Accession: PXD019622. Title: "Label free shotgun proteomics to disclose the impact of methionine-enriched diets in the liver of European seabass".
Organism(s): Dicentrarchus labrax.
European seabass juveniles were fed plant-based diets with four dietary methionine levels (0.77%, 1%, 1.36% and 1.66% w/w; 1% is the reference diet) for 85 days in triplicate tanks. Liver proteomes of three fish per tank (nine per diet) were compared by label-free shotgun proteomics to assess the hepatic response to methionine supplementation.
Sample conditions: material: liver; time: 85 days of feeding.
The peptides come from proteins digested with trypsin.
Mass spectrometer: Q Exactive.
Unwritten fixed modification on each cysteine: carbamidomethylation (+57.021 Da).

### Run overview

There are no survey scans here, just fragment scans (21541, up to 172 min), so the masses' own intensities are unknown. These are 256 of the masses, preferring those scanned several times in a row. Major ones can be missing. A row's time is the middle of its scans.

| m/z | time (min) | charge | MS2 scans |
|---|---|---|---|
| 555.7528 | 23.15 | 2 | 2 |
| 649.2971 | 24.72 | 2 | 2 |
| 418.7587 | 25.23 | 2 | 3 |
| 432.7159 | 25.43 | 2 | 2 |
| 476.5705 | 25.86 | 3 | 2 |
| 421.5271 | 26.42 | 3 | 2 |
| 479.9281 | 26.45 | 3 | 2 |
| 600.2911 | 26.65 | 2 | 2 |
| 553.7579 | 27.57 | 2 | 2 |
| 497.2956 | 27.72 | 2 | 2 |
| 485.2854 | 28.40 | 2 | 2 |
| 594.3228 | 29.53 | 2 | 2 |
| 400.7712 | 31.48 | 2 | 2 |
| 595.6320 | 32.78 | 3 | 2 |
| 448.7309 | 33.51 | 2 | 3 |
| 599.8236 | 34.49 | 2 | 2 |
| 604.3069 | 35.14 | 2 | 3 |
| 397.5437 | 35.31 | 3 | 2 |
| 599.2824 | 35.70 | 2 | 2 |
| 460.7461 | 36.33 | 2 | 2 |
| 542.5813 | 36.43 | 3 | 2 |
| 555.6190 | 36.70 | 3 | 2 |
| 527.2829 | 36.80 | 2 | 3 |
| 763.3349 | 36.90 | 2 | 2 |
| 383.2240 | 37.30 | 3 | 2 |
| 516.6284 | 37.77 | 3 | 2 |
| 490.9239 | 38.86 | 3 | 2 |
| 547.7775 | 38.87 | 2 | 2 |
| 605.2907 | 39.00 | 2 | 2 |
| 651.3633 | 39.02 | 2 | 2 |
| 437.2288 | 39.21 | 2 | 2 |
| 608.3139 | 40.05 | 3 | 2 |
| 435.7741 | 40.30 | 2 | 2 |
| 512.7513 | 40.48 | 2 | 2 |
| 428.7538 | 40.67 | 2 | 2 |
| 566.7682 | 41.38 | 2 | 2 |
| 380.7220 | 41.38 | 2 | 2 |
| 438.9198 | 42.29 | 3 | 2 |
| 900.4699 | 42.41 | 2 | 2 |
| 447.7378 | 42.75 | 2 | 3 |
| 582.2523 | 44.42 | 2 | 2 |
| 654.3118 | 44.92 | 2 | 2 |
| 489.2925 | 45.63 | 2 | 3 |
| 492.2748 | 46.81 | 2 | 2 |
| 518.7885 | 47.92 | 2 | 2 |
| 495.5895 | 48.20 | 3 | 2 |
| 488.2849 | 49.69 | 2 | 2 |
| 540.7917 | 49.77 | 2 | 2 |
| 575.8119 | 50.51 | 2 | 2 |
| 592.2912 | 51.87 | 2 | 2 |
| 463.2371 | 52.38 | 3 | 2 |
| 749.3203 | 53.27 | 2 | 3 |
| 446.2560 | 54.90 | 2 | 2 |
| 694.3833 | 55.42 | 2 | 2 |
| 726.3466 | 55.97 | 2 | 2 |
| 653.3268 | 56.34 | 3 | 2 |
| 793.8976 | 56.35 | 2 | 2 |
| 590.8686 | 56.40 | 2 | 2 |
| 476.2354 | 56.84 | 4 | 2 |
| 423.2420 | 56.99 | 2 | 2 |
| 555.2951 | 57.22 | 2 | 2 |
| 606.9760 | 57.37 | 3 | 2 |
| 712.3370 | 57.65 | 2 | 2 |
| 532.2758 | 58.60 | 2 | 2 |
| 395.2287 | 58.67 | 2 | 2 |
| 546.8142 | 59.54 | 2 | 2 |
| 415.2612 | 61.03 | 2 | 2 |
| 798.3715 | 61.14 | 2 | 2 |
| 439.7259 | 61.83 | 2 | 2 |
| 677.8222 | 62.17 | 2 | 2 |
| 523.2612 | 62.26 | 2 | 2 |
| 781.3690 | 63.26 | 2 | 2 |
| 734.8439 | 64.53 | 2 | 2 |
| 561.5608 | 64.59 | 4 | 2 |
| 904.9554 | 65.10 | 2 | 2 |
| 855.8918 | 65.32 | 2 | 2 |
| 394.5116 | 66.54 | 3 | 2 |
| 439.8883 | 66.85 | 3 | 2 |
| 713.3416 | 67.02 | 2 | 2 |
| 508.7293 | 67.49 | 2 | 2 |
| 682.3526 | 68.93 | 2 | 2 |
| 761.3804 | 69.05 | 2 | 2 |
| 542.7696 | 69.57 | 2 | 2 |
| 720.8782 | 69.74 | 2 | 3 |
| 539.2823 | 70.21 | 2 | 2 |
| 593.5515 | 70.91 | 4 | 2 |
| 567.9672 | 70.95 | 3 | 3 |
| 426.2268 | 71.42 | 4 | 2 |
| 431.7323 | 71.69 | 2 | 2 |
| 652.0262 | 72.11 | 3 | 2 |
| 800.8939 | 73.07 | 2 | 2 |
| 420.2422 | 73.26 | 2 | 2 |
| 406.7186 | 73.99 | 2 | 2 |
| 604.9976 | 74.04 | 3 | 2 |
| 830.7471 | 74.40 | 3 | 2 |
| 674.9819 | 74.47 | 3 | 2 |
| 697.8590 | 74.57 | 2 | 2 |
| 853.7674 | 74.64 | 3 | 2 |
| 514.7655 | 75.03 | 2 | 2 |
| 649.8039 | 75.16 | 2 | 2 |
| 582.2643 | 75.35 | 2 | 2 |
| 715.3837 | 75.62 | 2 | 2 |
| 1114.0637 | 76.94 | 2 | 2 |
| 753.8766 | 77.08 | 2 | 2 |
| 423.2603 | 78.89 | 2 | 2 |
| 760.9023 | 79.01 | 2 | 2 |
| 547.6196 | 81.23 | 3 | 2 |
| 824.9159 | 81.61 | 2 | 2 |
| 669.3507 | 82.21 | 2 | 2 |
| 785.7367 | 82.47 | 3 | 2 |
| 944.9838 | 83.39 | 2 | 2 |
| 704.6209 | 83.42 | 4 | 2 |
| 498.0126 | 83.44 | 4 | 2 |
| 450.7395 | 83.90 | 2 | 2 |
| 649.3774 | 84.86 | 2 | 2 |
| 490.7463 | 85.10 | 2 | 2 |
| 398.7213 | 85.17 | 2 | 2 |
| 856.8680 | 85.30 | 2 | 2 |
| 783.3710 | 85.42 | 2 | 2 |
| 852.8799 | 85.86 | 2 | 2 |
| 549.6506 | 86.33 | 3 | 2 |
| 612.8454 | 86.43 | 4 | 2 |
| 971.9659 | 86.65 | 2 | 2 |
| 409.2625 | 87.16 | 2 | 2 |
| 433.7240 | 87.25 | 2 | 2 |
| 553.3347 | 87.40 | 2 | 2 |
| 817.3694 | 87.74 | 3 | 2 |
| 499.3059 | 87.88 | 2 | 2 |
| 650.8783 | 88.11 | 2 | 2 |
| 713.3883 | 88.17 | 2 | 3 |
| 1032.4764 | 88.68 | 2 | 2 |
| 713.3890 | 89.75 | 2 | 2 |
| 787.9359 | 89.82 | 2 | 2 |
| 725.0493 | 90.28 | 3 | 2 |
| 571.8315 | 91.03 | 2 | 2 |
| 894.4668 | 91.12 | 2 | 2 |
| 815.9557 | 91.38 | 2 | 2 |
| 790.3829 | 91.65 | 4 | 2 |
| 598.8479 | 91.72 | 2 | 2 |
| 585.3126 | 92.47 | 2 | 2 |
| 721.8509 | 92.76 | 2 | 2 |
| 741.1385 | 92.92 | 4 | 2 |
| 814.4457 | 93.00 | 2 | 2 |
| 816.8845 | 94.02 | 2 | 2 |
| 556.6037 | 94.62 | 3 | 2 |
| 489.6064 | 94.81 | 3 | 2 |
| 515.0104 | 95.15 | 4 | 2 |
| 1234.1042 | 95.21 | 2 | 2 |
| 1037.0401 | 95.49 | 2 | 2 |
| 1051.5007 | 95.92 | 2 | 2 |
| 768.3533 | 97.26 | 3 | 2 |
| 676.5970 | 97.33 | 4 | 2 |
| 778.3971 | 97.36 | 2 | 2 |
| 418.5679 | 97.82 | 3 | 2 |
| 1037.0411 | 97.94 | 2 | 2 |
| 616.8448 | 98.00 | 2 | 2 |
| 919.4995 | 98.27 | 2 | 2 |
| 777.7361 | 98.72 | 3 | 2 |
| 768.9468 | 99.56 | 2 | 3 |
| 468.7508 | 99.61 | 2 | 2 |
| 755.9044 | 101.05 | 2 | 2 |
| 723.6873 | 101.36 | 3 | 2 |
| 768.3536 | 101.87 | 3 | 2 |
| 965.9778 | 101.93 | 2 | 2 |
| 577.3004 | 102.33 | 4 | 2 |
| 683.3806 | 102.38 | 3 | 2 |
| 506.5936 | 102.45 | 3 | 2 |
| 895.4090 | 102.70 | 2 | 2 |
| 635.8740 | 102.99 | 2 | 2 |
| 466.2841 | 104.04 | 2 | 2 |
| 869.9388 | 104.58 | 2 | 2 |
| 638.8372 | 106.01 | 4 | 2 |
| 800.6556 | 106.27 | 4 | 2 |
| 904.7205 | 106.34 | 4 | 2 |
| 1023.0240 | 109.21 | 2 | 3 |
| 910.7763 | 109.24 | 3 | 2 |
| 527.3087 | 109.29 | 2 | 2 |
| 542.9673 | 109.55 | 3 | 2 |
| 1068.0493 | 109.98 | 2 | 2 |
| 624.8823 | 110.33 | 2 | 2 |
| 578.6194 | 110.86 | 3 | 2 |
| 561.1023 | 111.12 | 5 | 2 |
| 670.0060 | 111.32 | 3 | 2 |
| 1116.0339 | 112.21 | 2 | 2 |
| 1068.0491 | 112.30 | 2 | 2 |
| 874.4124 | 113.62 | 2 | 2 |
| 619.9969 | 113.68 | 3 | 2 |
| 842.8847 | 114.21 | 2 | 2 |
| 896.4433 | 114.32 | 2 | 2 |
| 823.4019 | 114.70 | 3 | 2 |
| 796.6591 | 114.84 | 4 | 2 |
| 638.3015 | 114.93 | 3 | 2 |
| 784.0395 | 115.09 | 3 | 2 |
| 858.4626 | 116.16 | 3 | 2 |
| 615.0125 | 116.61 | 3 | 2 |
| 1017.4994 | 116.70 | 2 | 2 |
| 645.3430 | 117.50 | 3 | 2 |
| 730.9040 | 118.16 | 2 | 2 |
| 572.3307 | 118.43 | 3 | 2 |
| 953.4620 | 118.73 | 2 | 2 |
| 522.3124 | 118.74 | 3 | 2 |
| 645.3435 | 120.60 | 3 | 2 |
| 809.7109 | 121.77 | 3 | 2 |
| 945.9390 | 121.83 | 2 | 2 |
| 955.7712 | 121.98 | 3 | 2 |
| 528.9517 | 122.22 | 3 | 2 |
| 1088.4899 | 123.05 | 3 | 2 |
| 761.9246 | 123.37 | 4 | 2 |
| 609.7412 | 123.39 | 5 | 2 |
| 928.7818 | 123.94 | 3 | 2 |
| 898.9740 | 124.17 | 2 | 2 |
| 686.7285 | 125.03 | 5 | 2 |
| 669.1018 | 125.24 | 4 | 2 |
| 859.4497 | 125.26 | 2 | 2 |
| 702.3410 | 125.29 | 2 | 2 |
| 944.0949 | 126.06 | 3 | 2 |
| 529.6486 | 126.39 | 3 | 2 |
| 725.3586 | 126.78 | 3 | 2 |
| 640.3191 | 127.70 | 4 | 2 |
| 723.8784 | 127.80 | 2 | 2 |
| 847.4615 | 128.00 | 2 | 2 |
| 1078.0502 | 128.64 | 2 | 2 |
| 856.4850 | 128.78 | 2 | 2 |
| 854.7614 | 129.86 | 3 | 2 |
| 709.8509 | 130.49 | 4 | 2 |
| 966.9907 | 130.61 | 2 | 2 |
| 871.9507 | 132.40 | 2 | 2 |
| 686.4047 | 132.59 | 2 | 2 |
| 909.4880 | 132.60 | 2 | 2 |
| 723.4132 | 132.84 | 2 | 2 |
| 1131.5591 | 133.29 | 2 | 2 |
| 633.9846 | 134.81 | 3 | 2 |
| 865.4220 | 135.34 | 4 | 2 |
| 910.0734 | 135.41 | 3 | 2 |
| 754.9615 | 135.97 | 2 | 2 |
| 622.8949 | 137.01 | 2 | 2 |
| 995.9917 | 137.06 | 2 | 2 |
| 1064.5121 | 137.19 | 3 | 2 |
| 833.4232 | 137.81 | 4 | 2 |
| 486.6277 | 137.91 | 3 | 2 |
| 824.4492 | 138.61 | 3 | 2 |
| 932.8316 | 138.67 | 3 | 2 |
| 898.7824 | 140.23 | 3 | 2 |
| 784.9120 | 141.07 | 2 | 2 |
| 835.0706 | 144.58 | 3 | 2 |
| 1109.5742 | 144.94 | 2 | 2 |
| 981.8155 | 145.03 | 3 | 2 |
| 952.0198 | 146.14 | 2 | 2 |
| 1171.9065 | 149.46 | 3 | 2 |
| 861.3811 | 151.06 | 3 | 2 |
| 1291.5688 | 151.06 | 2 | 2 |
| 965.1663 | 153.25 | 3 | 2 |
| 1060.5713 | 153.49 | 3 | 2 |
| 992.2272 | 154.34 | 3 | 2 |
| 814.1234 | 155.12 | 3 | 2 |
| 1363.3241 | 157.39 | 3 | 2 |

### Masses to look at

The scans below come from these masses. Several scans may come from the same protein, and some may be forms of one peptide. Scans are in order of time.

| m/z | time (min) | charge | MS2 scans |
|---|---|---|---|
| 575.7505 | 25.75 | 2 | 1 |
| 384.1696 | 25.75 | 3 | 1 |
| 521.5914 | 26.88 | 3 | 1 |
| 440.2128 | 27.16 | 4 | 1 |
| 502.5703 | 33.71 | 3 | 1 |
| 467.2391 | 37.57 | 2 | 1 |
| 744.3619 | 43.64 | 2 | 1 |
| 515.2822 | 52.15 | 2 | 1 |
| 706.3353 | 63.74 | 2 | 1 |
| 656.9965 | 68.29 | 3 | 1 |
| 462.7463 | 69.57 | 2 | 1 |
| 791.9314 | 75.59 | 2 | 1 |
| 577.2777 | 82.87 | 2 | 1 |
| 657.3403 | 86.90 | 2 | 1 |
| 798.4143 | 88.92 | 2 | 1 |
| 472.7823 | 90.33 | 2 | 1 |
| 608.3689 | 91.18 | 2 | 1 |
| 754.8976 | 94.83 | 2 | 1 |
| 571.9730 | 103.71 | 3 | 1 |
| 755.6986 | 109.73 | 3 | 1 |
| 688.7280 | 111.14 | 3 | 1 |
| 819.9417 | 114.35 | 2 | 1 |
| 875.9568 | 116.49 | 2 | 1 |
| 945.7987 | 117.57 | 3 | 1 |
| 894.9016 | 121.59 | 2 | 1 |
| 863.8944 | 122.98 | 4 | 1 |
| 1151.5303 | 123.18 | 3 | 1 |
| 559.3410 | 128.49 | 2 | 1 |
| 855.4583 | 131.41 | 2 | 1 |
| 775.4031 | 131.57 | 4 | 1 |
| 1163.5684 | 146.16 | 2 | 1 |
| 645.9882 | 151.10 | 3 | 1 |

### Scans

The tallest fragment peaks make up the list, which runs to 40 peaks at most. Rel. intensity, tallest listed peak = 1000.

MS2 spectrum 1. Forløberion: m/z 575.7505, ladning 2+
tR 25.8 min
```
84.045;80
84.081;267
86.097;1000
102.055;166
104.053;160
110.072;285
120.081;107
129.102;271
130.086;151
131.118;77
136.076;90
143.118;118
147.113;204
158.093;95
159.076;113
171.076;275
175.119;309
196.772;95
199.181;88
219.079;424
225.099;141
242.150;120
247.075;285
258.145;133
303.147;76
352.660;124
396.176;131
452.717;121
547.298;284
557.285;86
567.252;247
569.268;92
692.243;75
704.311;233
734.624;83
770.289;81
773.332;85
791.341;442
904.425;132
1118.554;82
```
Candidate sequences:
1. DMISHNYDR (0.99)
Protein: Vitellogenin domain-containing protein (mttp, A0A8C4GF82)
Peak identities:
86.10,imm. L/I
104.05,imm. M
110.07,imm. H
136.08,imm. Y
158.09,y1-NH3
175.12,y1
219.08,a2
225.10,int. SH
247.08,b2
352.66,y5 2+
396.18,y6 2+
452.72,y7 2+
567.25,y4
704.31,y5
773.33,y6-H2O
791.34,y6
904.43,y7

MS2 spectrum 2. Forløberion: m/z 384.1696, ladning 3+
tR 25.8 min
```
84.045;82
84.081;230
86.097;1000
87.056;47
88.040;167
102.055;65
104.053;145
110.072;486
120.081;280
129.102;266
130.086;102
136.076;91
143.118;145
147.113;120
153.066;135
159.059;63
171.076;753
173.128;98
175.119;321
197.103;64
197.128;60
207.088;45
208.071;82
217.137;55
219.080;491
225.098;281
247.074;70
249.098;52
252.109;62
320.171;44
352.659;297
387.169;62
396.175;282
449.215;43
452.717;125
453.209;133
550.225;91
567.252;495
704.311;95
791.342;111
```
Same neutral mass as scan 1, in a different charge state and at about the same time. Recurring here: that scan's b2, y1, y4, y5, y5 2+, y6, y6 2+ and y7 2+.
Candidate sequences:
1. DMISHNYDR (0.99)
Protein: Vitellogenin domain-containing protein (mttp, A0A8C4GF82)
Peak identities:
86.10,imm. L/I
87.06,imm. N
88.04,a1
104.05,imm. M
110.07,imm. H
136.08,imm. Y
175.12,y1
197.10,int. SH-CO
207.09,int. SH-H2O
219.08,a2
225.10,int. SH
247.07,b2
252.11,int. HN
352.66,y5 2+
387.17,y6-H2O 2+
396.18,y6 2+
452.72,y7 2+
453.21,y3
550.23,y4-NH3
567.25,y4
704.31,y5
791.34,y6

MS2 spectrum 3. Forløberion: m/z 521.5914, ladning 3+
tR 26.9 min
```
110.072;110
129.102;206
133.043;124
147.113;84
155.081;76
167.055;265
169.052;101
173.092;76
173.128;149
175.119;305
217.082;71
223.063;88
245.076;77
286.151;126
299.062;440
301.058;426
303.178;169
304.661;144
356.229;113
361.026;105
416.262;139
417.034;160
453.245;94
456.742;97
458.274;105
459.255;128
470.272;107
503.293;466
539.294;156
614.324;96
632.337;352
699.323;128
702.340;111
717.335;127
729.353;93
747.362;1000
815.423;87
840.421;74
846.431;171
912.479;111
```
Candidate sequences:
1. KNINCSVDESLQR (0.99)
Protein: hydroxymethylglutaryl-CoA lyase (hmgcl, A0A8C4DDR1)
Peak identities:
133.04,imm. C(cam)
175.12,y1
217.08,int. ES
245.08,int. DE
286.15,y2-NH3
303.18,y2
356.23,b3
416.26,y3
453.25,b4-NH3
470.27,b4
503.29,y4
614.32,y5-H2O
632.34,y5
699.32,b6-H2O
717.34,b6
729.35,y6-H2O
747.36,y6
846.43,y7

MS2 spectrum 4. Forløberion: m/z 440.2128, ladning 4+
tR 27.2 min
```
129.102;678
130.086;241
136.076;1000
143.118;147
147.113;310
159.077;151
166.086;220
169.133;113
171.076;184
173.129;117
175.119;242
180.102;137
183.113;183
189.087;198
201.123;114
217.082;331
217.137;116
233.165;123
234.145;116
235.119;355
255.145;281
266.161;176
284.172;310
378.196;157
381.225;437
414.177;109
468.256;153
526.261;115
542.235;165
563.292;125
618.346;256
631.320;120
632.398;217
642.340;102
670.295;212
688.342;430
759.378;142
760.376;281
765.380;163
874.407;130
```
Candidate sequences:
1. FEHQAGLTDAGYSPHK (0.99)
Protein: Putative monooxygenase p33MONOX (kiaa1191, A0A8C4F1X6)
Peak identities:
129.10,y1-H2O
130.09,y1-NH3
136.08,imm. Y
147.11,y1
189.09,int. TD-CO
217.08,int. TD
235.12,int. PH
266.16,y2-H2O
284.17,y2
381.23,y3
414.18,b3
468.26,y4
542.24,b4
631.32,y5
670.30,b6
688.34,y6
759.38,y7
874.41,y8

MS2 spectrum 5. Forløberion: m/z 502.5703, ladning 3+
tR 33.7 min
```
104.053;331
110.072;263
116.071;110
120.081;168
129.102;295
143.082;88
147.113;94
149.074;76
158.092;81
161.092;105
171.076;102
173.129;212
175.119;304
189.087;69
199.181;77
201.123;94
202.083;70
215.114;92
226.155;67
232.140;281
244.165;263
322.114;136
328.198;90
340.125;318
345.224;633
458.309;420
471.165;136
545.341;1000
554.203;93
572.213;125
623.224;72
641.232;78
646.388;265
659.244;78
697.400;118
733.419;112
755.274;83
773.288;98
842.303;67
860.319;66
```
Candidate sequences:
1. SDHMTSNSTSLLGR (0.99)
Protein: Vesicle-associated membrane protein-associated protein A (VAPA, A0A8P4G5P0)
Peak identities:
104.05,imm. M
110.07,imm. H
158.09,y1-NH3
161.09,int. TS-CO
171.08,int. TS-H2O
173.13,int. SL-CO
175.12,y1
189.09,int. TS
201.12,int. SL
202.08,int. SN
215.11,y2-NH3
232.14,y2
322.11,b3-H2O
328.20,y3-NH3
340.13,b3
345.22,y3
458.31,y4
471.17,b4
545.34,y5
554.20,b5-H2O
572.21,b5
641.23,b6-H2O
646.39,y6
659.24,b6
733.42,y7
755.27,b7-H2O
773.29,b7
842.30,b8-H2O
860.32,b8

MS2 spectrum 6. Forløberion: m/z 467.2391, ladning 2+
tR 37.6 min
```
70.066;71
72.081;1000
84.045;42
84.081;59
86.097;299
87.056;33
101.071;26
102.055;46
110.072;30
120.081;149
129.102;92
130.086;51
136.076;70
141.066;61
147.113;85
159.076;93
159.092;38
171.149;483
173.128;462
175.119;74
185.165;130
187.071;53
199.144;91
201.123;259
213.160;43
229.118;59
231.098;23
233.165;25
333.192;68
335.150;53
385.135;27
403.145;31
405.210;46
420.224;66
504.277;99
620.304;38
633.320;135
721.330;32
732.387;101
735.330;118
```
Candidate sequences:
1. VVDAESWK (0.99)
Protein: threonine--tRNA ligase (A0A8C4H8M9)
Peak identities:
72.08,imm. V
84.05,imm. E-H2O
84.08,imm. K-NH3
102.06,imm. E
129.10,y1-H2O
130.09,y1-NH3
147.11,y1
159.08,int. DA-CO
159.09,imm. W
171.15,a2
187.07,int. DA
199.14,b2
333.19,y2
403.15,int. DAES
420.22,y3
620.30,y5
735.33,y6
Another precursor seems to contribute: SLVEVTER (2+), giving y1 175.12, b2 201.12, y3 405.21, y4 504.28, y5 633.32, y6 732.39

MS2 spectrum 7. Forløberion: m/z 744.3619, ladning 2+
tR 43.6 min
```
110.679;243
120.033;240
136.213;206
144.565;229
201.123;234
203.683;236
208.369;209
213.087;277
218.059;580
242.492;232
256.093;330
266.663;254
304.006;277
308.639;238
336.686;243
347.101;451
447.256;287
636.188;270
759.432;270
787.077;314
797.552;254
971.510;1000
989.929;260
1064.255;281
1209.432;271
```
Candidate sequences:
1. GCEVAPDVNVTAQK (0.90)
Protein: a variant or close relative of PH domain-containing protein (fermt2, A0A8C4EDD3)
Peak identities:
218.06,b2
347.10,b3
447.26,y4
759.43,y7
971.51,y9

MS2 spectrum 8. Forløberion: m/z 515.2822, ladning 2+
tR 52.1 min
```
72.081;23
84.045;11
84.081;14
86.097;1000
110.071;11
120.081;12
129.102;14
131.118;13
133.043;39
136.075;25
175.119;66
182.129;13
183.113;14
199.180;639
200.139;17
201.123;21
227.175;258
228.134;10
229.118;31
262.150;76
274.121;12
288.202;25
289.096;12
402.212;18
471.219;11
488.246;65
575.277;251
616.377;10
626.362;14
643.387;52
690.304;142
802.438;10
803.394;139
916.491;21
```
Candidate sequences:
1. LLLDSPESR (0.99)
Protein: Vitellogenin domain-containing protein (mttp, A0A8C4GF82)
Peak identities:
84.05,imm. E-H2O
86.10,imm. L/I
175.12,y1
199.18,a2
201.12,int. LD-CO
227.18,b2
229.12,int. LD
262.15,y2
471.22,y4-NH3
488.25,y4
575.28,y5
690.30,y6
803.39,y7

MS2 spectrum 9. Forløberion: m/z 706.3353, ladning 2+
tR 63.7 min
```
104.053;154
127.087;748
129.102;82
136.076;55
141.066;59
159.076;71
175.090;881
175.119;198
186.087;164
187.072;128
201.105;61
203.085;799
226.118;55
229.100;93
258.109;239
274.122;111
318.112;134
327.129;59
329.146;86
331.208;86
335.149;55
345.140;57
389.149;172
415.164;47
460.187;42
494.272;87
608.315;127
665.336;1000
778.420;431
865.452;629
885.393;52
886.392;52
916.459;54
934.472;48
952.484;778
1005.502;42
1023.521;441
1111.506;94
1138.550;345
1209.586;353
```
Candidate sequences:
1. AMADASSLGNYGVR (0.99)
Protein: 15-hydroxyprostaglandin dehydrogenase [NAD(+)] (hpgd, A0A8P4K058)
Peak identities:
104.05,imm. M
136.08,imm. Y
141.07,int. AS-H2O
159.08,int. AS
175.09,a2
175.12,y1
187.07,int. AD
203.09,b2
258.11,int. ADA
274.12,b3
318.11,int. MAD
331.21,y3
345.14,int. ADAS
389.15,b4
460.19,b5
494.27,y4
608.32,y5
665.34,y6
778.42,y7
865.45,y8
934.47,y9-H2O
952.48,y9
1005.50,y10-H2O
1023.52,y10
1138.55,y11
1209.59,y12

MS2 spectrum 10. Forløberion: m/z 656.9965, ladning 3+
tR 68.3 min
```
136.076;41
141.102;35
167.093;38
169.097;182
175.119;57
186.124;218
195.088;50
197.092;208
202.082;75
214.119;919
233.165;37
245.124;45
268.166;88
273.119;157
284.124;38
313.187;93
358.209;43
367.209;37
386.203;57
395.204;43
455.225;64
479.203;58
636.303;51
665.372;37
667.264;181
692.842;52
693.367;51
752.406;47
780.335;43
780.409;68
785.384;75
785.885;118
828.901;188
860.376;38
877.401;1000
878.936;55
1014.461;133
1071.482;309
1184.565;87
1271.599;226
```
Candidate sequences:
1. VNVSGGAISLGHPIGMSGCR (0.99)
Protein: Acetyl-CoA acetyltransferase 2 (A0A8C4HHW6)
Peak identities:
167.09,int. GH-CO
175.12,y1
186.12,a2
195.09,int. GH
197.09,b2-NH3
202.08,int. SGG
214.12,b2
268.17,int. PIG
273.12,int. SGGA
313.19,b3
395.20,int. SLGH
479.20,y4
636.30,y12 2+
667.26,y6
692.84,y13 2+
780.41,b17-H2O 2+
785.38,y16 2+
785.89,y16 2+ isotope
828.90,y17 2+
860.38,y8-NH3
877.40,y8
1014.46,y9
1071.48,y10
1184.57,y11
1271.60,y12

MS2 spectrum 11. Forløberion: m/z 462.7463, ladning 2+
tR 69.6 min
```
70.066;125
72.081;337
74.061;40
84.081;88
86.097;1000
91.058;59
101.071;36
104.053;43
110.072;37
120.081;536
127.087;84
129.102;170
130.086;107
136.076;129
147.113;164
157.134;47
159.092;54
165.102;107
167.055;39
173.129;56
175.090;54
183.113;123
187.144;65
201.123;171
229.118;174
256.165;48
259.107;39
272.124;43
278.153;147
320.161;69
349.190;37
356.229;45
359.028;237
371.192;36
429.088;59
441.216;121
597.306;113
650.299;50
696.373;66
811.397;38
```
Candidate sequences:
1. LDVGVYMK (0.99)
Protein: Phospholysine phosphohistidine inorganic pyrophosphate phosphatase (A0A8P4G1F3)
Peak identities:
72.08,imm. V
84.08,imm. K-NH3
86.10,imm. L/I
104.05,imm. M
129.10,y1-H2O
130.09,y1-NH3
136.08,imm. Y
147.11,y1
201.12,a2
229.12,b2
256.17,int. VGV
272.12,int. DVG
278.15,y2
320.16,int. GVY
371.19,int. DVGV
441.22,y3
597.31,y5
696.37,y6
811.40,y7

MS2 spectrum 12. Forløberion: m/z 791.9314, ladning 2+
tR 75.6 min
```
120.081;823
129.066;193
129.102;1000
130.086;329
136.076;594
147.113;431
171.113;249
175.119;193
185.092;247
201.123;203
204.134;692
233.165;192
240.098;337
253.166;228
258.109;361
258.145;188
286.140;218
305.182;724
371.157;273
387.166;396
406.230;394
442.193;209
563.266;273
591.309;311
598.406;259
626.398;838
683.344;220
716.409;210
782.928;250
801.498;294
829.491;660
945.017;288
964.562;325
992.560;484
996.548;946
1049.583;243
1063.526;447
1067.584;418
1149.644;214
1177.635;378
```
Candidate sequences:
1. LRELFGLYGQTTGK (0.99)
Protein: small monomeric GTPase (sar1b, A0A8P4GLV9)
Peak identities:
120.08,imm. F
129.10,y1-H2O
130.09,y1-NH3
136.08,imm. Y
147.11,y1
171.11,int. GL
204.13,y2
253.17,b2-NH3
305.18,y3
406.23,y4
591.31,y6
716.41,b6
782.93,parent-H2O 2+
801.50,a7
829.49,b7
964.56,a8
992.56,b8
1049.58,b9
1149.64,a10
1177.64,b10
Another precursor seems to contribute: RVVISAPSADAPM(+15.99)FVMGVNHEK (3+), giving b6 626.40, y6 683.34, b10 996.55, b11 1067.58

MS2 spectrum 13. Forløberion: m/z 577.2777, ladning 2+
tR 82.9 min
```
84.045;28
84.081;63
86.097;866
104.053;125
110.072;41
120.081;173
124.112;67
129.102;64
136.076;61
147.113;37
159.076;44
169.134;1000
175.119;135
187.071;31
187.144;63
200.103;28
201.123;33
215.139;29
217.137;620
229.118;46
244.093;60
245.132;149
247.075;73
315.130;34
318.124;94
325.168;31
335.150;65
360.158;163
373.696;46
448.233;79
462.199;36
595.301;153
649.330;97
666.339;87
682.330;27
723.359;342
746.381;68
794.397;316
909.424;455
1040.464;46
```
Candidate sequences:
1. LMDAGAFICR (0.99)
Protein: hydroxymethylglutaryl-CoA lyase (hmgcl, A0A8C4DDR1)
Peak identities:
86.10,imm. L/I
104.05,imm. M
120.08,imm. F
159.08,int. DA-CO
175.12,y1
187.07,int. DA
200.10,int. AGA
217.14,a2
244.09,int. DAG
245.13,b2
247.08,int. MD
315.13,int. DAGA
318.12,y2-NH3
335.15,y2
360.16,b3
448.23,y3
595.30,y4
666.34,y5
723.36,y6
794.40,y7
909.42,y8
1040.46,y9

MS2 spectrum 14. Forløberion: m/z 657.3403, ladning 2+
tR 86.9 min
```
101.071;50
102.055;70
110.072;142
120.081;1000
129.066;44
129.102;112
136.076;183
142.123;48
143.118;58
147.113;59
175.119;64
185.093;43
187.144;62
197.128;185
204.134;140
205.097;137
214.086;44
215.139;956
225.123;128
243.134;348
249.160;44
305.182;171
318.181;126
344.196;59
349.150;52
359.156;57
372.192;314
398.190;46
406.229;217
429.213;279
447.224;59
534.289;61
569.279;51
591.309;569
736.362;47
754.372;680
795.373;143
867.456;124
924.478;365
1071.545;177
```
Against scan 12, the neutral mass is about 269.18 Da lighter. The peaks in common include that scan's y1, y2, y3, y4 and y6. Moved by the same mass: that scan's b6 to 447.22 (b4 here).
Candidate sequences:
1. ELFGLYGQTTGK (0.99)
Protein: small monomeric GTPase (sar1b, A0A8P4GLV9)
Peak identities:
101.07,imm. Q
102.06,a1
120.08,imm. F
129.10,y1-H2O
136.08,imm. Y
147.11,y1
204.13,y2
205.10,int. FG
215.14,a2
225.12,b2-H2O
243.13,b2
305.18,y3
318.18,int. LFG
349.15,int. YGQ
372.19,b3-H2O
406.23,y4
429.21,b4-H2O
447.22,b4
534.29,y5
591.31,y6
736.36,y7-H2O
754.37,y7
867.46,y8
924.48,y9
1071.55,y10

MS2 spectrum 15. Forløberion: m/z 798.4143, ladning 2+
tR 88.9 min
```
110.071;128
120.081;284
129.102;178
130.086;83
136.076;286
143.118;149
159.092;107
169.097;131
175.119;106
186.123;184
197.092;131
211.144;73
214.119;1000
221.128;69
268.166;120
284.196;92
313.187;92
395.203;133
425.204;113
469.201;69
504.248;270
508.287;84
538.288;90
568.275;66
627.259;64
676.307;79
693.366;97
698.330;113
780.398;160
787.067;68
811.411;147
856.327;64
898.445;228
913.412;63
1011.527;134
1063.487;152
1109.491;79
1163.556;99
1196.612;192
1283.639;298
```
Compared with scan 10, this peptide measures about 373.15 Da lighter. Shared peaks include that scan's b2 and b3. Shifted by that mass: that scan's y8 to 504.25 (y5 here), y10 to 698.33 (y7 here), y11 to 811.41 (y8 here), y12 to 898.45 (y9 here).
Candidate sequences:
1. VNVSGGAISLGHPIGMS (0.99)
Protein: Acetyl-CoA acetyltransferase 2 (A0A8C4HHW6)
Peak identities:
110.07,imm. H
186.12,a2
197.09,b2-NH3
211.14,int. PI
214.12,b2
268.17,int. PIG
313.19,b3
395.20,int. SLGH
504.25,y5
568.28,b7-NH3
698.33,y7
811.41,y8
898.45,y9
1011.53,y10
1196.61,y13
1283.64,y14

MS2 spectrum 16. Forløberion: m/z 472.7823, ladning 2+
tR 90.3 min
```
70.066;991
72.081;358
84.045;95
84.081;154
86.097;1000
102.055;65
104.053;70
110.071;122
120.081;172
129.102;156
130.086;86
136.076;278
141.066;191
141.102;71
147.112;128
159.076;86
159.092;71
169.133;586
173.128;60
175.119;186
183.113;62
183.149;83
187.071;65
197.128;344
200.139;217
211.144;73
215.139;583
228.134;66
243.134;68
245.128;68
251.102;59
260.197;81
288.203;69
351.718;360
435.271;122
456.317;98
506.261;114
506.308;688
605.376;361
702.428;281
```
Candidate sequences:
1. ELPVAFIR (0.99)
Protein: '1,25-dihydroxyvitamin D(3) 24-hydroxylase, mitochondrial' (CYP24A1, E6ZF18)
Peak identities:
70.07,imm. P
72.08,imm. V
84.05,imm. E-H2O
86.10,imm. L/I
102.06,a1
120.08,imm. F
169.13,int. PV-CO
175.12,y1
183.15,int. LP-CO
197.13,int. PV
211.14,int. LP
215.14,a2
243.13,b2
288.20,y2
351.72,y6 2+
435.27,y3
506.31,y4
605.38,y5
702.43,y6

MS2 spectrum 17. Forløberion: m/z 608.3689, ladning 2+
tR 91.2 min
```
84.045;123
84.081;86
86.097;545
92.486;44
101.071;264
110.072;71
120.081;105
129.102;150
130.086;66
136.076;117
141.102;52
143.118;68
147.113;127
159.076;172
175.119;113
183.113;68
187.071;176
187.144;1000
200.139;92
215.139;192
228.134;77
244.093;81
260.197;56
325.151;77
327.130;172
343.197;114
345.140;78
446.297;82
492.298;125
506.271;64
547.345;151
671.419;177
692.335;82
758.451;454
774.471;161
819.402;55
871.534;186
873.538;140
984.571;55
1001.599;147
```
Candidate sequences:
1. TIQVNLTSVIK (0.99)
Protein: 15-hydroxyprostaglandin dehydrogenase [NAD(+)] (hpgd, A0A8P4K058)
Peak identities:
84.05,imm. Q-NH3
84.08,imm. K-NH3
86.10,imm. L/I
101.07,imm. Q
129.10,y1-H2O
130.09,y1-NH3
147.11,y1
187.14,a2
200.14,int. QV-CO
215.14,b2
228.13,int. QV
260.20,y2
343.20,b3
446.30,y4
492.30,y9-H2O 2+
547.35,y5
774.47,y7
873.54,y8
984.57,y9-NH3
1001.60,y9
Another precursor seems to contribute: DAGTISGLNVLR (2+), giving y1 175.12, b2 187.07, b3 244.09, b4 345.14, y6 671.42, y7 758.45, y8 871.53

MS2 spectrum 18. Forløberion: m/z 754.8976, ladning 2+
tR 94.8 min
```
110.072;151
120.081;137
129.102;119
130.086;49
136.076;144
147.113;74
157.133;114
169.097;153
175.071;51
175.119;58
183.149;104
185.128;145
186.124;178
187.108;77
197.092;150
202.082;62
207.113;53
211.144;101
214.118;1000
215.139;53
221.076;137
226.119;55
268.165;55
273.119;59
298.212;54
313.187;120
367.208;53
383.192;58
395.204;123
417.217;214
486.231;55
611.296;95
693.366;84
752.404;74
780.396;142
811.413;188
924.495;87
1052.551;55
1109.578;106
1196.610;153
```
Compared with scan 15, this peptide measures about 87.03 Da lighter. Shared peaks include that scan's b2 and b3. Moved by the same mass: scan 15's y5 to 417.22 (y4 here), y7 to 611.30 (y6 here), y9 to 811.41 (y8 here), y10 to 924.50 (y9 here), y13 to 1109.58 (y12 here).
Candidate sequences:
1. VNVSGGAISLGHPIGM (0.99)
Protein: Acetyl-CoA acetyltransferase 2 (A0A8C4HHW6)
Peak identities:
110.07,imm. H
157.13,int. AI-CO
169.10,int. VS-H2O
183.15,int. PI-CO
185.13,int. AI
186.12,a2
187.11,int. VS
197.09,b2-NH3
202.08,int. SGG
211.14,int. PI
214.12,b2
268.17,int. PIG
273.12,int. SGGA
313.19,b3
383.19,b4-NH3
395.20,int. SLGH
417.22,y4
611.30,y6
811.41,y8
924.50,y9
1052.55,y11
1109.58,y12
1196.61,y13

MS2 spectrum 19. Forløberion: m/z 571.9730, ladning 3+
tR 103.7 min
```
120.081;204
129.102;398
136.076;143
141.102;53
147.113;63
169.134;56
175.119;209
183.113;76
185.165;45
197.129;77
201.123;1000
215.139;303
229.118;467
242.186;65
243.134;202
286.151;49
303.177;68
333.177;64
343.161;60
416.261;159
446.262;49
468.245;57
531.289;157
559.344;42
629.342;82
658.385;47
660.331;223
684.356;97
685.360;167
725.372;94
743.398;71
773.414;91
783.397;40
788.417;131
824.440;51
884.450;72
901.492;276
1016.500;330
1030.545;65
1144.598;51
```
Candidate sequences:
1. DLVELKDQLEDIQR (0.99)
Protein: Uncharacterized protein (LOC127375666, A0A8C4DXN2)
Peak identities:
175.12,y1
201.12,a2
215.14,int. EL-CO
229.12,b2
242.19,int. LK
243.13,int. EL
286.15,y2-NH3
303.18,y2
416.26,y3
531.29,y4
629.34,y10 2+
660.33,y5
743.40,y12 2+
773.41,y6
884.45,y7-NH3
1016.50,y8
1144.60,y9

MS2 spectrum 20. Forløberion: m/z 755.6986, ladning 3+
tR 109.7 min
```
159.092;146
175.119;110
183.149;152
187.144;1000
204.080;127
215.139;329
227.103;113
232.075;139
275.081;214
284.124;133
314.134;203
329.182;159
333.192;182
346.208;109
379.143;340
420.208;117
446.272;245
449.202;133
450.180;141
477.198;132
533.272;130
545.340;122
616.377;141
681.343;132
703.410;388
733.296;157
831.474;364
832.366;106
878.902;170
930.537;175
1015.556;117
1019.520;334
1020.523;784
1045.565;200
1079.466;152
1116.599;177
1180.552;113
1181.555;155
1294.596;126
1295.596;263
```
Candidate sequences:
1. CAFAPADVTSEADVQSAVSLAR (0.99)
Protein: 3-hydroxyacyl-CoA dehydrogenase type-2 (A0A8P4GI44)
Peak identities:
175.12,y1
204.08,a2
232.08,b2
284.12,int. PAD
379.14,b3
446.27,y4
450.18,b4
545.34,y5
616.38,y6
703.41,y7
733.30,b7
831.47,y8
832.37,b8
930.54,y9
1045.57,y10
1116.60,y11

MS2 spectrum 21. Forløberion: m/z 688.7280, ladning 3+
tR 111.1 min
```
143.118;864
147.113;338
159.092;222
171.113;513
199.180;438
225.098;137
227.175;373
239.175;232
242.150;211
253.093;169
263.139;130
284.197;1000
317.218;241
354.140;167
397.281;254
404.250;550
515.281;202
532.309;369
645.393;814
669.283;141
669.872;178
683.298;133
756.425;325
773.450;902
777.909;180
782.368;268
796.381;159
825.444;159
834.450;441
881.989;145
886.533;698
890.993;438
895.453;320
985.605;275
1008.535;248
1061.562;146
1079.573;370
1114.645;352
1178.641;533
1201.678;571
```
Candidate sequences:
1. GLILLTDHSEVIQLQSGLK (0.99)
Protein: Vitellogenin domain-containing protein (mttp, A0A8C4GF82)
Peak identities:
143.12,a2
147.11,y1
171.11,b2
199.18,int. LI-CO
225.10,int. HS
227.18,int. LI
242.15,int. IQ
253.09,int. DH
284.20,b3
317.22,y3
354.14,int. TDH
397.28,b4
404.25,y4
515.28,y5-NH3
532.31,y5
645.39,y6
669.87,y12 2+
756.43,y7-NH3
773.45,y7
777.91,y14 2+
825.44,y15-H2O 2+
834.45,y15 2+
881.99,y16-H2O 2+
886.53,y8
890.99,y16 2+
985.61,y9
1061.56,b10-H2O
1079.57,b10
1114.65,y10
1178.64,b11
1201.68,y11

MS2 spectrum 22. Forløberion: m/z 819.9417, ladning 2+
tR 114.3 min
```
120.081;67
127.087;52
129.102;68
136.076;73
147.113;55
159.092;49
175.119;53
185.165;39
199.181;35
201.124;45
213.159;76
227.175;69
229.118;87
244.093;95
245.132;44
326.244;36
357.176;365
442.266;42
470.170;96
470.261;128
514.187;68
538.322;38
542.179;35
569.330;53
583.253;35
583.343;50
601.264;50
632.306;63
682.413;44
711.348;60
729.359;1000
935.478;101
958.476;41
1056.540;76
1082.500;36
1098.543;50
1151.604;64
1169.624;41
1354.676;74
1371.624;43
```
Candidate sequences:
1. LDQILVLDPPCDLK (0.99)
Protein: Vesicle-associated membrane protein-associated protein A (VAPA, A0A8P4G5P0)
Peak identities:
129.10,y1-H2O
147.11,y1
185.17,int. LV-CO
199.18,int. IL-CO
201.12,a2
213.16,int. LV
227.18,int. IL
229.12,b2
244.09,int. DQ
326.24,int. ILV
357.18,b3
442.27,a4
470.17,int. DPPC
470.26,b4
583.25,int. PPCDL
583.34,b5
632.31,y5
682.41,b6
711.35,y6-H2O
729.36,y6
1056.54,y9
1151.60,y10-H2O
1169.62,y10

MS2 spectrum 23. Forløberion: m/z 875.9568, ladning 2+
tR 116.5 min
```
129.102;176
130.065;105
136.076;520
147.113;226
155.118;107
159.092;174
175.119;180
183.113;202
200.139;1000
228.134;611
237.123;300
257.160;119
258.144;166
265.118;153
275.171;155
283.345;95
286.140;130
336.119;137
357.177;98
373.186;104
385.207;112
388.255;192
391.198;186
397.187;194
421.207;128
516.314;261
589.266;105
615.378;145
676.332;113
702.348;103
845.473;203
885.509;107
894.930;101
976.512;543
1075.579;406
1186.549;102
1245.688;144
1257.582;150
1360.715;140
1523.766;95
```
Candidate sequences:
1. NLYDGLVMTEVQIQK (0.99)
Protein: GrpE protein homolog (grpel1, A0A8P4K2Y8)
Peak identities:
129.10,y1-H2O
136.08,imm. Y
147.11,y1
200.14,a2
228.13,b2
257.16,y2-H2O
258.14,y2-NH3
275.17,y2
286.14,int. DGL
336.12,int. YDG
357.18,int. EVQ
373.19,b3-H2O
385.21,int. DGLV
388.26,y3
391.20,b3
516.31,y4
615.38,y5
676.33,b6
845.47,y7
976.51,y8
1075.58,y9
1245.69,y11
1360.72,y12
1523.77,y13

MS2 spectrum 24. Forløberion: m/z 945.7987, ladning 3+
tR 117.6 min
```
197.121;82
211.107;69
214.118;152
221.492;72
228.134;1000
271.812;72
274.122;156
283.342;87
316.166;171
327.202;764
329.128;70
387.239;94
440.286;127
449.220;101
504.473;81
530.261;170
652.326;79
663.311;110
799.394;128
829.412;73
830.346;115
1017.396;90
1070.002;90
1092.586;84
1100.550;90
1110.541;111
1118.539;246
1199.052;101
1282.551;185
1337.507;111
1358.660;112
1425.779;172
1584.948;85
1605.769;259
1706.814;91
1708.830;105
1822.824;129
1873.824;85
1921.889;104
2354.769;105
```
Candidate sequences:
1. INVLCPAFVDTPLLHSVEHEDNMGK (0.90)
Protein: 15-hydroxyprostaglandin dehydrogenase [NAD(+)] (hpgd, A0A8P4K058)
Peak identities:
211.11,b2-NH3
214.12,int. NV
228.13,b2
274.12,int. LC
316.17,int. PAF
327.20,b3
329.13,int. CPA
440.29,b4
449.22,y4
530.26,int. PAFVD
830.35,y7
1070.00,y19 2+
1118.54,y20 2+
1282.55,y11
1605.77,y14
1706.81,y15

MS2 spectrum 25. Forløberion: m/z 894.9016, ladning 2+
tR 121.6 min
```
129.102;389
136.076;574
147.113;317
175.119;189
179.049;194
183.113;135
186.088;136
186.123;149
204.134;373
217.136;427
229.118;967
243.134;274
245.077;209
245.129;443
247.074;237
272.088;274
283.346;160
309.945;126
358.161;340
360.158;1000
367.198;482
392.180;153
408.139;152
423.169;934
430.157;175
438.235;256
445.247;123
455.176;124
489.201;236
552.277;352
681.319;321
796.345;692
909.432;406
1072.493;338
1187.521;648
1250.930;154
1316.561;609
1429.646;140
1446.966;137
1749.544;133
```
Candidate sequences:
1. LDMLEDYIDENAYGK (0.99)
Protein: 26S proteasome non-ATPase regulatory subunit 2 (A0A8C4GVS0)
Peak identities:
129.10,y1-H2O
136.08,imm. Y
147.11,y1
186.09,int. NA
186.12,y2-H2O
204.13,y2
217.14,int. ML-CO
229.12,b2
243.13,int. LE
245.08,int. ED
245.13,int. ML
247.07,int. DM
358.16,int. LED
360.16,b3
367.20,y3
392.18,int. DYI
408.14,int. EDY
430.16,int. DENA
438.24,y4
489.20,int. DMLE
552.28,y5
681.32,y6
796.35,y7
909.43,y8
1072.49,y9
1187.52,y10
1316.56,y11
1429.65,y12

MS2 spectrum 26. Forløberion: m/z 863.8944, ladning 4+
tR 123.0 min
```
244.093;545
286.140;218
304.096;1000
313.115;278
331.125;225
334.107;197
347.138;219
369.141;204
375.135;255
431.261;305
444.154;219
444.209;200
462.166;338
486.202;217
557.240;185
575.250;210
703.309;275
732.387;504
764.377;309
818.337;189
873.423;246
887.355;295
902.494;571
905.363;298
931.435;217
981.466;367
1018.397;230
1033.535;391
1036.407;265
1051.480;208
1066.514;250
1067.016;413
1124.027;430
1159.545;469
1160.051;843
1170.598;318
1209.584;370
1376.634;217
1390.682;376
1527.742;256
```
Candidate sequences:
1. MGDASLQDSMVADGLTDAFHGYHMGITAENVAK (0.99)
Protein: Acetyl-CoA acetyltransferase 2 (A0A8C4HHW6)
Peak identities:
244.09,int. QD
286.14,int. VAD
304.10,b3
313.12,int. QDS-H2O
331.13,int. QDS
334.11,int. DSM
347.14,a4
375.14,b4
431.26,y4
444.15,b5-H2O
444.21,int. SLQD
462.17,b5
557.24,b6-H2O
575.25,b6
703.31,b7
732.39,y7
764.38,y14 2+
818.34,b8
873.42,y16 2+
887.36,b9-H2O
902.49,y9
905.36,b9
981.47,y18 2+
1018.40,b10-H2O
1033.54,y10
1036.41,b10
1066.51,y20 2+
1067.02,y20 2+ isotope
1124.03,y21 2+
1159.55,y22 2+
1160.05,y22 2+ isotope
1170.60,y11
1390.68,y13
1527.74,y14

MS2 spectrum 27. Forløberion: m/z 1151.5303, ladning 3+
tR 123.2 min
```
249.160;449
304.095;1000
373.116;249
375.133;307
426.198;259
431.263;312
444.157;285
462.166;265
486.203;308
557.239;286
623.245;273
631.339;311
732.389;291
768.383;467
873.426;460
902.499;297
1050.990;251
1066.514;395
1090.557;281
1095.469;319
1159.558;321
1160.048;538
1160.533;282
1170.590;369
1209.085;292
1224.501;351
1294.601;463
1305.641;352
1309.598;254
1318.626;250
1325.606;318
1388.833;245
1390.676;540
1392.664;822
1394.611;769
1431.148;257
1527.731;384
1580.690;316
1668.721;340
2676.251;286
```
The same neutral mass as scan 26, in a different charge state and at about the same time. Shared peaks include that scan's y7, y9, y11, y13, y14, y16 2+, y20 2+ and y22 2+.
Candidate sequences:
1. MGDASLQDSMVADGLTDAFHGYHMGITAENVAK (0.90)
Protein: Acetyl-CoA acetyltransferase 2 (A0A8C4HHW6)
Peak identities:
304.10,b3
375.13,b4
431.26,y4
444.16,b5-H2O
462.17,b5
557.24,b6-H2O
631.34,y6
732.39,y7
873.43,y16 2+
902.50,y9
1066.51,y20 2+
1159.56,y22 2+
1170.59,y11
1209.09,y23 2+
1309.60,y25-NH3 2+
1390.68,y13
1431.15,y27-NH3 2+
1527.73,y14

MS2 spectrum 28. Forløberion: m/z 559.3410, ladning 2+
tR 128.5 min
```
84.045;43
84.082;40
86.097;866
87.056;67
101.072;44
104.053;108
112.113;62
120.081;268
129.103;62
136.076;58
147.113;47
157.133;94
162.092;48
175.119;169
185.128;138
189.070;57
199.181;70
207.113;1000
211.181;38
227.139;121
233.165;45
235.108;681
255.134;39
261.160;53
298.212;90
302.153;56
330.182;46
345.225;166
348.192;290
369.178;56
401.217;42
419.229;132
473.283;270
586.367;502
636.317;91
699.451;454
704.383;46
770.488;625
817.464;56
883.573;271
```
Candidate sequences:
1. SFLALIQGIR (0.99)
Protein: Vitellogenin domain-containing protein (mttp, A0A8C4GF82)
Peak identities:
84.05,imm. Q-NH3
86.10,imm. L/I
101.07,imm. Q
120.08,imm. F
157.13,int. LA-CO
175.12,y1
185.13,int. LA
207.11,a2
233.17,int. FL-CO
235.11,b2
261.16,int. FL
298.21,int. LAL
330.18,b3-H2O
345.23,y3
348.19,b3
401.22,b4-H2O
419.23,b4
473.28,y4
586.37,y5
699.45,y6
770.49,y7
883.57,y8

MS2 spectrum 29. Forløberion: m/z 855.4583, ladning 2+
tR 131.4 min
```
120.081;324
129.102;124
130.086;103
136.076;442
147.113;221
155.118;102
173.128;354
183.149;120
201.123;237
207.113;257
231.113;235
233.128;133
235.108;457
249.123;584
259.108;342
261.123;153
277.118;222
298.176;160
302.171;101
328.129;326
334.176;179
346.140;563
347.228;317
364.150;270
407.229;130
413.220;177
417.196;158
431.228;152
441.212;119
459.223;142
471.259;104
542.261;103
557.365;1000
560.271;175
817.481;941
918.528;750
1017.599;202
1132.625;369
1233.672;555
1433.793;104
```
Candidate sequences:
1. EFSITDVTPYPISLK (0.90)
Protein: Heat shock protein 4b (hspa4b, A0A8C4DUU6)
Peak identities:
120.08,imm. F
129.10,y1-H2O
130.09,y1-NH3
136.08,imm. Y
147.11,y1
173.13,int. SI-CO
201.12,int. SI
207.11,int. FS-CO
233.13,int. PY-CO
235.11,int. FS
249.12,a2
259.11,b2-H2O
261.12,int. PY
277.12,b2
298.18,int. VTP
302.17,int. SIT
346.14,b3-H2O
347.23,y3
364.15,b3
417.20,int. SITD
459.22,b4-H2O
471.26,int. PYPI
557.37,y5
560.27,b5-H2O
817.48,y7
918.53,y8
1017.60,y9
1132.63,y10
1233.67,y11
1433.79,y13

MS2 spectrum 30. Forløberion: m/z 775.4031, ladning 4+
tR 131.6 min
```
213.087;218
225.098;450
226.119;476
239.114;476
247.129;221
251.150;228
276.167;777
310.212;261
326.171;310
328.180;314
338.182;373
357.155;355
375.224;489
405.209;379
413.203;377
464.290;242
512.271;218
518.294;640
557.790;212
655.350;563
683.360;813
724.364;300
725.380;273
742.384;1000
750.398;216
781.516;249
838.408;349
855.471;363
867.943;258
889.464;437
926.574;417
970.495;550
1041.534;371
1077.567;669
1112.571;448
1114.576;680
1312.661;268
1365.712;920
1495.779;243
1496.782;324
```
Candidate sequences:
1. N(+0.98)SPLVSHLSLFDIAHTPGVAADLSHIETR (0.85)
Protein: Malate dehydrogenase (A0A8C4I617)
Peak identities:
225.10,int. SH
239.11,int. HT
251.15,int. HL
276.17,y2
310.21,int. PLV
328.18,y5 2+
338.18,int. SHL
405.21,y3
413.20,b4
512.27,b5
518.29,y4
655.35,y5
683.36,y13 2+
742.38,y6
855.47,y7
970.50,y8
1041.53,y9
1112.57,y10
1365.71,y13
1495.78,b14
1496.78,b14 isotope

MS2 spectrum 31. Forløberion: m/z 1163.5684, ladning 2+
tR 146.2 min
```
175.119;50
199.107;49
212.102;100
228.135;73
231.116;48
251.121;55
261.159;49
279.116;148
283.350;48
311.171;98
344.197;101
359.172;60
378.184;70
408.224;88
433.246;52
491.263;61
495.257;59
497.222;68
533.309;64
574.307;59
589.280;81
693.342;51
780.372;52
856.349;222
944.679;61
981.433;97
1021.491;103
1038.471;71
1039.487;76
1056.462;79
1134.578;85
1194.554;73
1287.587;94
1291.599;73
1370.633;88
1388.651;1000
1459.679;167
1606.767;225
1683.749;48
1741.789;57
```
Candidate sequences:
1. FMVQTIFAPPNVSDMDSLWK (0.90)
Protein: Vesicle-associated membrane protein-associated protein A (VAPA, A0A8P4G5P0)
Peak identities:
212.10,int. PN
228.14,int. VQ
231.12,int. MV
251.12,a2
261.16,int. IF
279.12,b2
311.17,int. PNV
359.17,int. MVQ
378.18,b3
408.22,int. PPNV
433.25,int. TIFA
495.26,int. PPNVS
533.31,y4
589.28,b5-H2O
981.43,y8
1194.55,y10
1291.60,y11
1370.63,y12-H2O
1388.65,y12
1459.68,y13
1606.77,y14

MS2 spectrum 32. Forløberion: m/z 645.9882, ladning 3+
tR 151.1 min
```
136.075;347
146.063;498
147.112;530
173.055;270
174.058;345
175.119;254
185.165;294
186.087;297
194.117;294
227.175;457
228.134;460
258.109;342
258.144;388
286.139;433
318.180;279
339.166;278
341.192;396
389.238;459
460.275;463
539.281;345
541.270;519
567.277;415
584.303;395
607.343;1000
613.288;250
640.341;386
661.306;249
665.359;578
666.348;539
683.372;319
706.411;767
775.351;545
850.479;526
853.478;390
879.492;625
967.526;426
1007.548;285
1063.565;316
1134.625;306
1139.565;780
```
Candidate sequences:
1. (+42.01)-MELNDGNLQTLTEFLR (0.90)
Protein: Exportin-2 (A0A8C4HZ24)
Peak identities:
146.06,a1
174.06,b1
175.12,y1
665.36,y5
879.49,y7
1007.55,y8
Another precursor seems to contribute: LNAGEVVIGDGGFVFALEK (3+), giving y1 147.11, b2 228.13, y3 389.24, y4 460.28, b6 584.30, y5 607.34, b7 683.37, y6 706.41, b9 853.48, y9 967.53, y11 1139.57

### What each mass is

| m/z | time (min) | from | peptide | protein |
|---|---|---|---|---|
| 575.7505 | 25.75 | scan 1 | DMISHNYDR | mttp |
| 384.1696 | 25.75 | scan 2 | DMISHNYDR | mttp |
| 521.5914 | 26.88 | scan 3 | KNINCSVDESLQR | hmgcl |
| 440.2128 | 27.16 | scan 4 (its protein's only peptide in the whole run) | FEHQAGLTDAGYSPHK | Putative monooxygenase p33MONOX (A0A8C4F1X6) (rests on one peptide) |
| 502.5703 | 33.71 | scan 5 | SDHMTSNSTSLLGR | VAPA |
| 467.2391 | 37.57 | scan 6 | VVDAESWK | threonine--tRNA ligase (A0A8C4H8M9) |
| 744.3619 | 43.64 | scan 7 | GCEVAPDVNVTAQK | a variant or close relative of fermt2 |
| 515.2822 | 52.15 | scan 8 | LLLDSPESR | mttp |
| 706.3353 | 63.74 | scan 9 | AMADASSLGNYGVR | hpgd |
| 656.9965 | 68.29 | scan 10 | VNVSGGAISLGHPIGMSGCR | Acetyl-CoA acetyltransferase 2 (A0A8C4HHW6) |
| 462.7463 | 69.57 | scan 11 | LDVGVYMK | Phospholysine phosphohistidine inorganic pyrophosphate phosphatase (A0A8P4G1F3) |
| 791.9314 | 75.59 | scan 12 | LRELFGLYGQTTGK | sar1b |
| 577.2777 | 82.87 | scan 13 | LMDAGAFICR | hmgcl |
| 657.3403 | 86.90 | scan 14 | ELFGLYGQTTGK | sar1b |
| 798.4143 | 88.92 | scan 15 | VNVSGGAISLGHPIGMS | Acetyl-CoA acetyltransferase 2 (A0A8C4HHW6) |
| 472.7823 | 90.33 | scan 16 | ELPVAFIR | CYP24A1 |
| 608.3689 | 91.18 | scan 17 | TIQVNLTSVIK | hpgd |
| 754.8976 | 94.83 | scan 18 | VNVSGGAISLGHPIGM | Acetyl-CoA acetyltransferase 2 (A0A8C4HHW6) |
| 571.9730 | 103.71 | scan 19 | DLVELKDQLEDIQR | Uncharacterized protein (A0A8C4DXN2) |
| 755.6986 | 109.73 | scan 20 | CAFAPADVTSEADVQSAVSLAR | 3-hydroxyacyl-CoA dehydrogenase type-2 (A0A8P4GI44) |
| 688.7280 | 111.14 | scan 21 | GLILLTDHSEVIQLQSGLK | mttp |
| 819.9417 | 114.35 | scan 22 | LDQILVLDPPCDLK | VAPA |
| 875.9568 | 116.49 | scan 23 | NLYDGLVMTEVQIQK | grpel1 |
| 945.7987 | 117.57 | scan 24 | INVLCPAFVDTPLLHSVEHEDNMGK | hpgd |
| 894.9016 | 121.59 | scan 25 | LDMLEDYIDENAYGK | 26S proteasome non-ATPase regulatory subunit 2 (A0A8C4GVS0) |
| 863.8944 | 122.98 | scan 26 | MGDASLQDSMVADGLTDAFHGYHMGITAENVAK | Acetyl-CoA acetyltransferase 2 (A0A8C4HHW6) |
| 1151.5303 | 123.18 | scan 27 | MGDASLQDSMVADGLTDAFHGYHMGITAENVAK | Acetyl-CoA acetyltransferase 2 (A0A8C4HHW6) |
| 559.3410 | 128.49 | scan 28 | SFLALIQGIR | mttp |
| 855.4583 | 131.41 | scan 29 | EFSITDVTPYPISLK | hspa4b |
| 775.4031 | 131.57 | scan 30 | N(+0.98)SPLVSHLSLFDIAHTPGVAADLSHIETR | Malate dehydrogenase (A0A8C4I617) |
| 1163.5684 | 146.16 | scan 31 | FMVQTIFAPPNVSDMDSLWK | VAPA |
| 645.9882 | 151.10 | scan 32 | (+42.01)-MELNDGNLQTLTEFLR | Exportin-2 (A0A8C4HZ24) |

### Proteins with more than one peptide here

- Scans 1, 2, 8, 21 and 28: 4 peptides of Vitellogenin domain-containing protein (mttp, A0A8C4GF82). These scans cover residues 330-339, 458-466, 601-609 and 732-750 of its 888 residues.
- Scans 3 and 13: 2 peptides of hydroxymethylglutaryl-CoA lyase (hmgcl, A0A8C4DDR1). These scans cover residues 149-161 and 311-320 of its 337 residues.
- Scans 5, 22 and 31: 3 peptides of Vesicle-associated membrane protein-associated protein A (VAPA, A0A8P4G5P0). These scans cover residues 4-17, 88-107 and 204-217 of its 245 residues.
- Scans 9, 17 and 24: 3 peptides of 15-hydroxyprostaglandin dehydrogenase [NAD(+)] (hpgd, A0A8P4K058). These scans cover residues 103-113 and 164-202 of its 261 residues.
- Scans 10, 15, 18, 26 and 27: 4 peptides of Acetyl-CoA acetyltransferase 2 (A0A8C4HHW6). These scans cover residues 137-169 and 342-361 of its 397 residues.
- Scans 12 and 14: 2 peptides of small monomeric GTPase (sar1b, A0A8P4GLV9). These scans cover residues 147-160 of its 198 residues.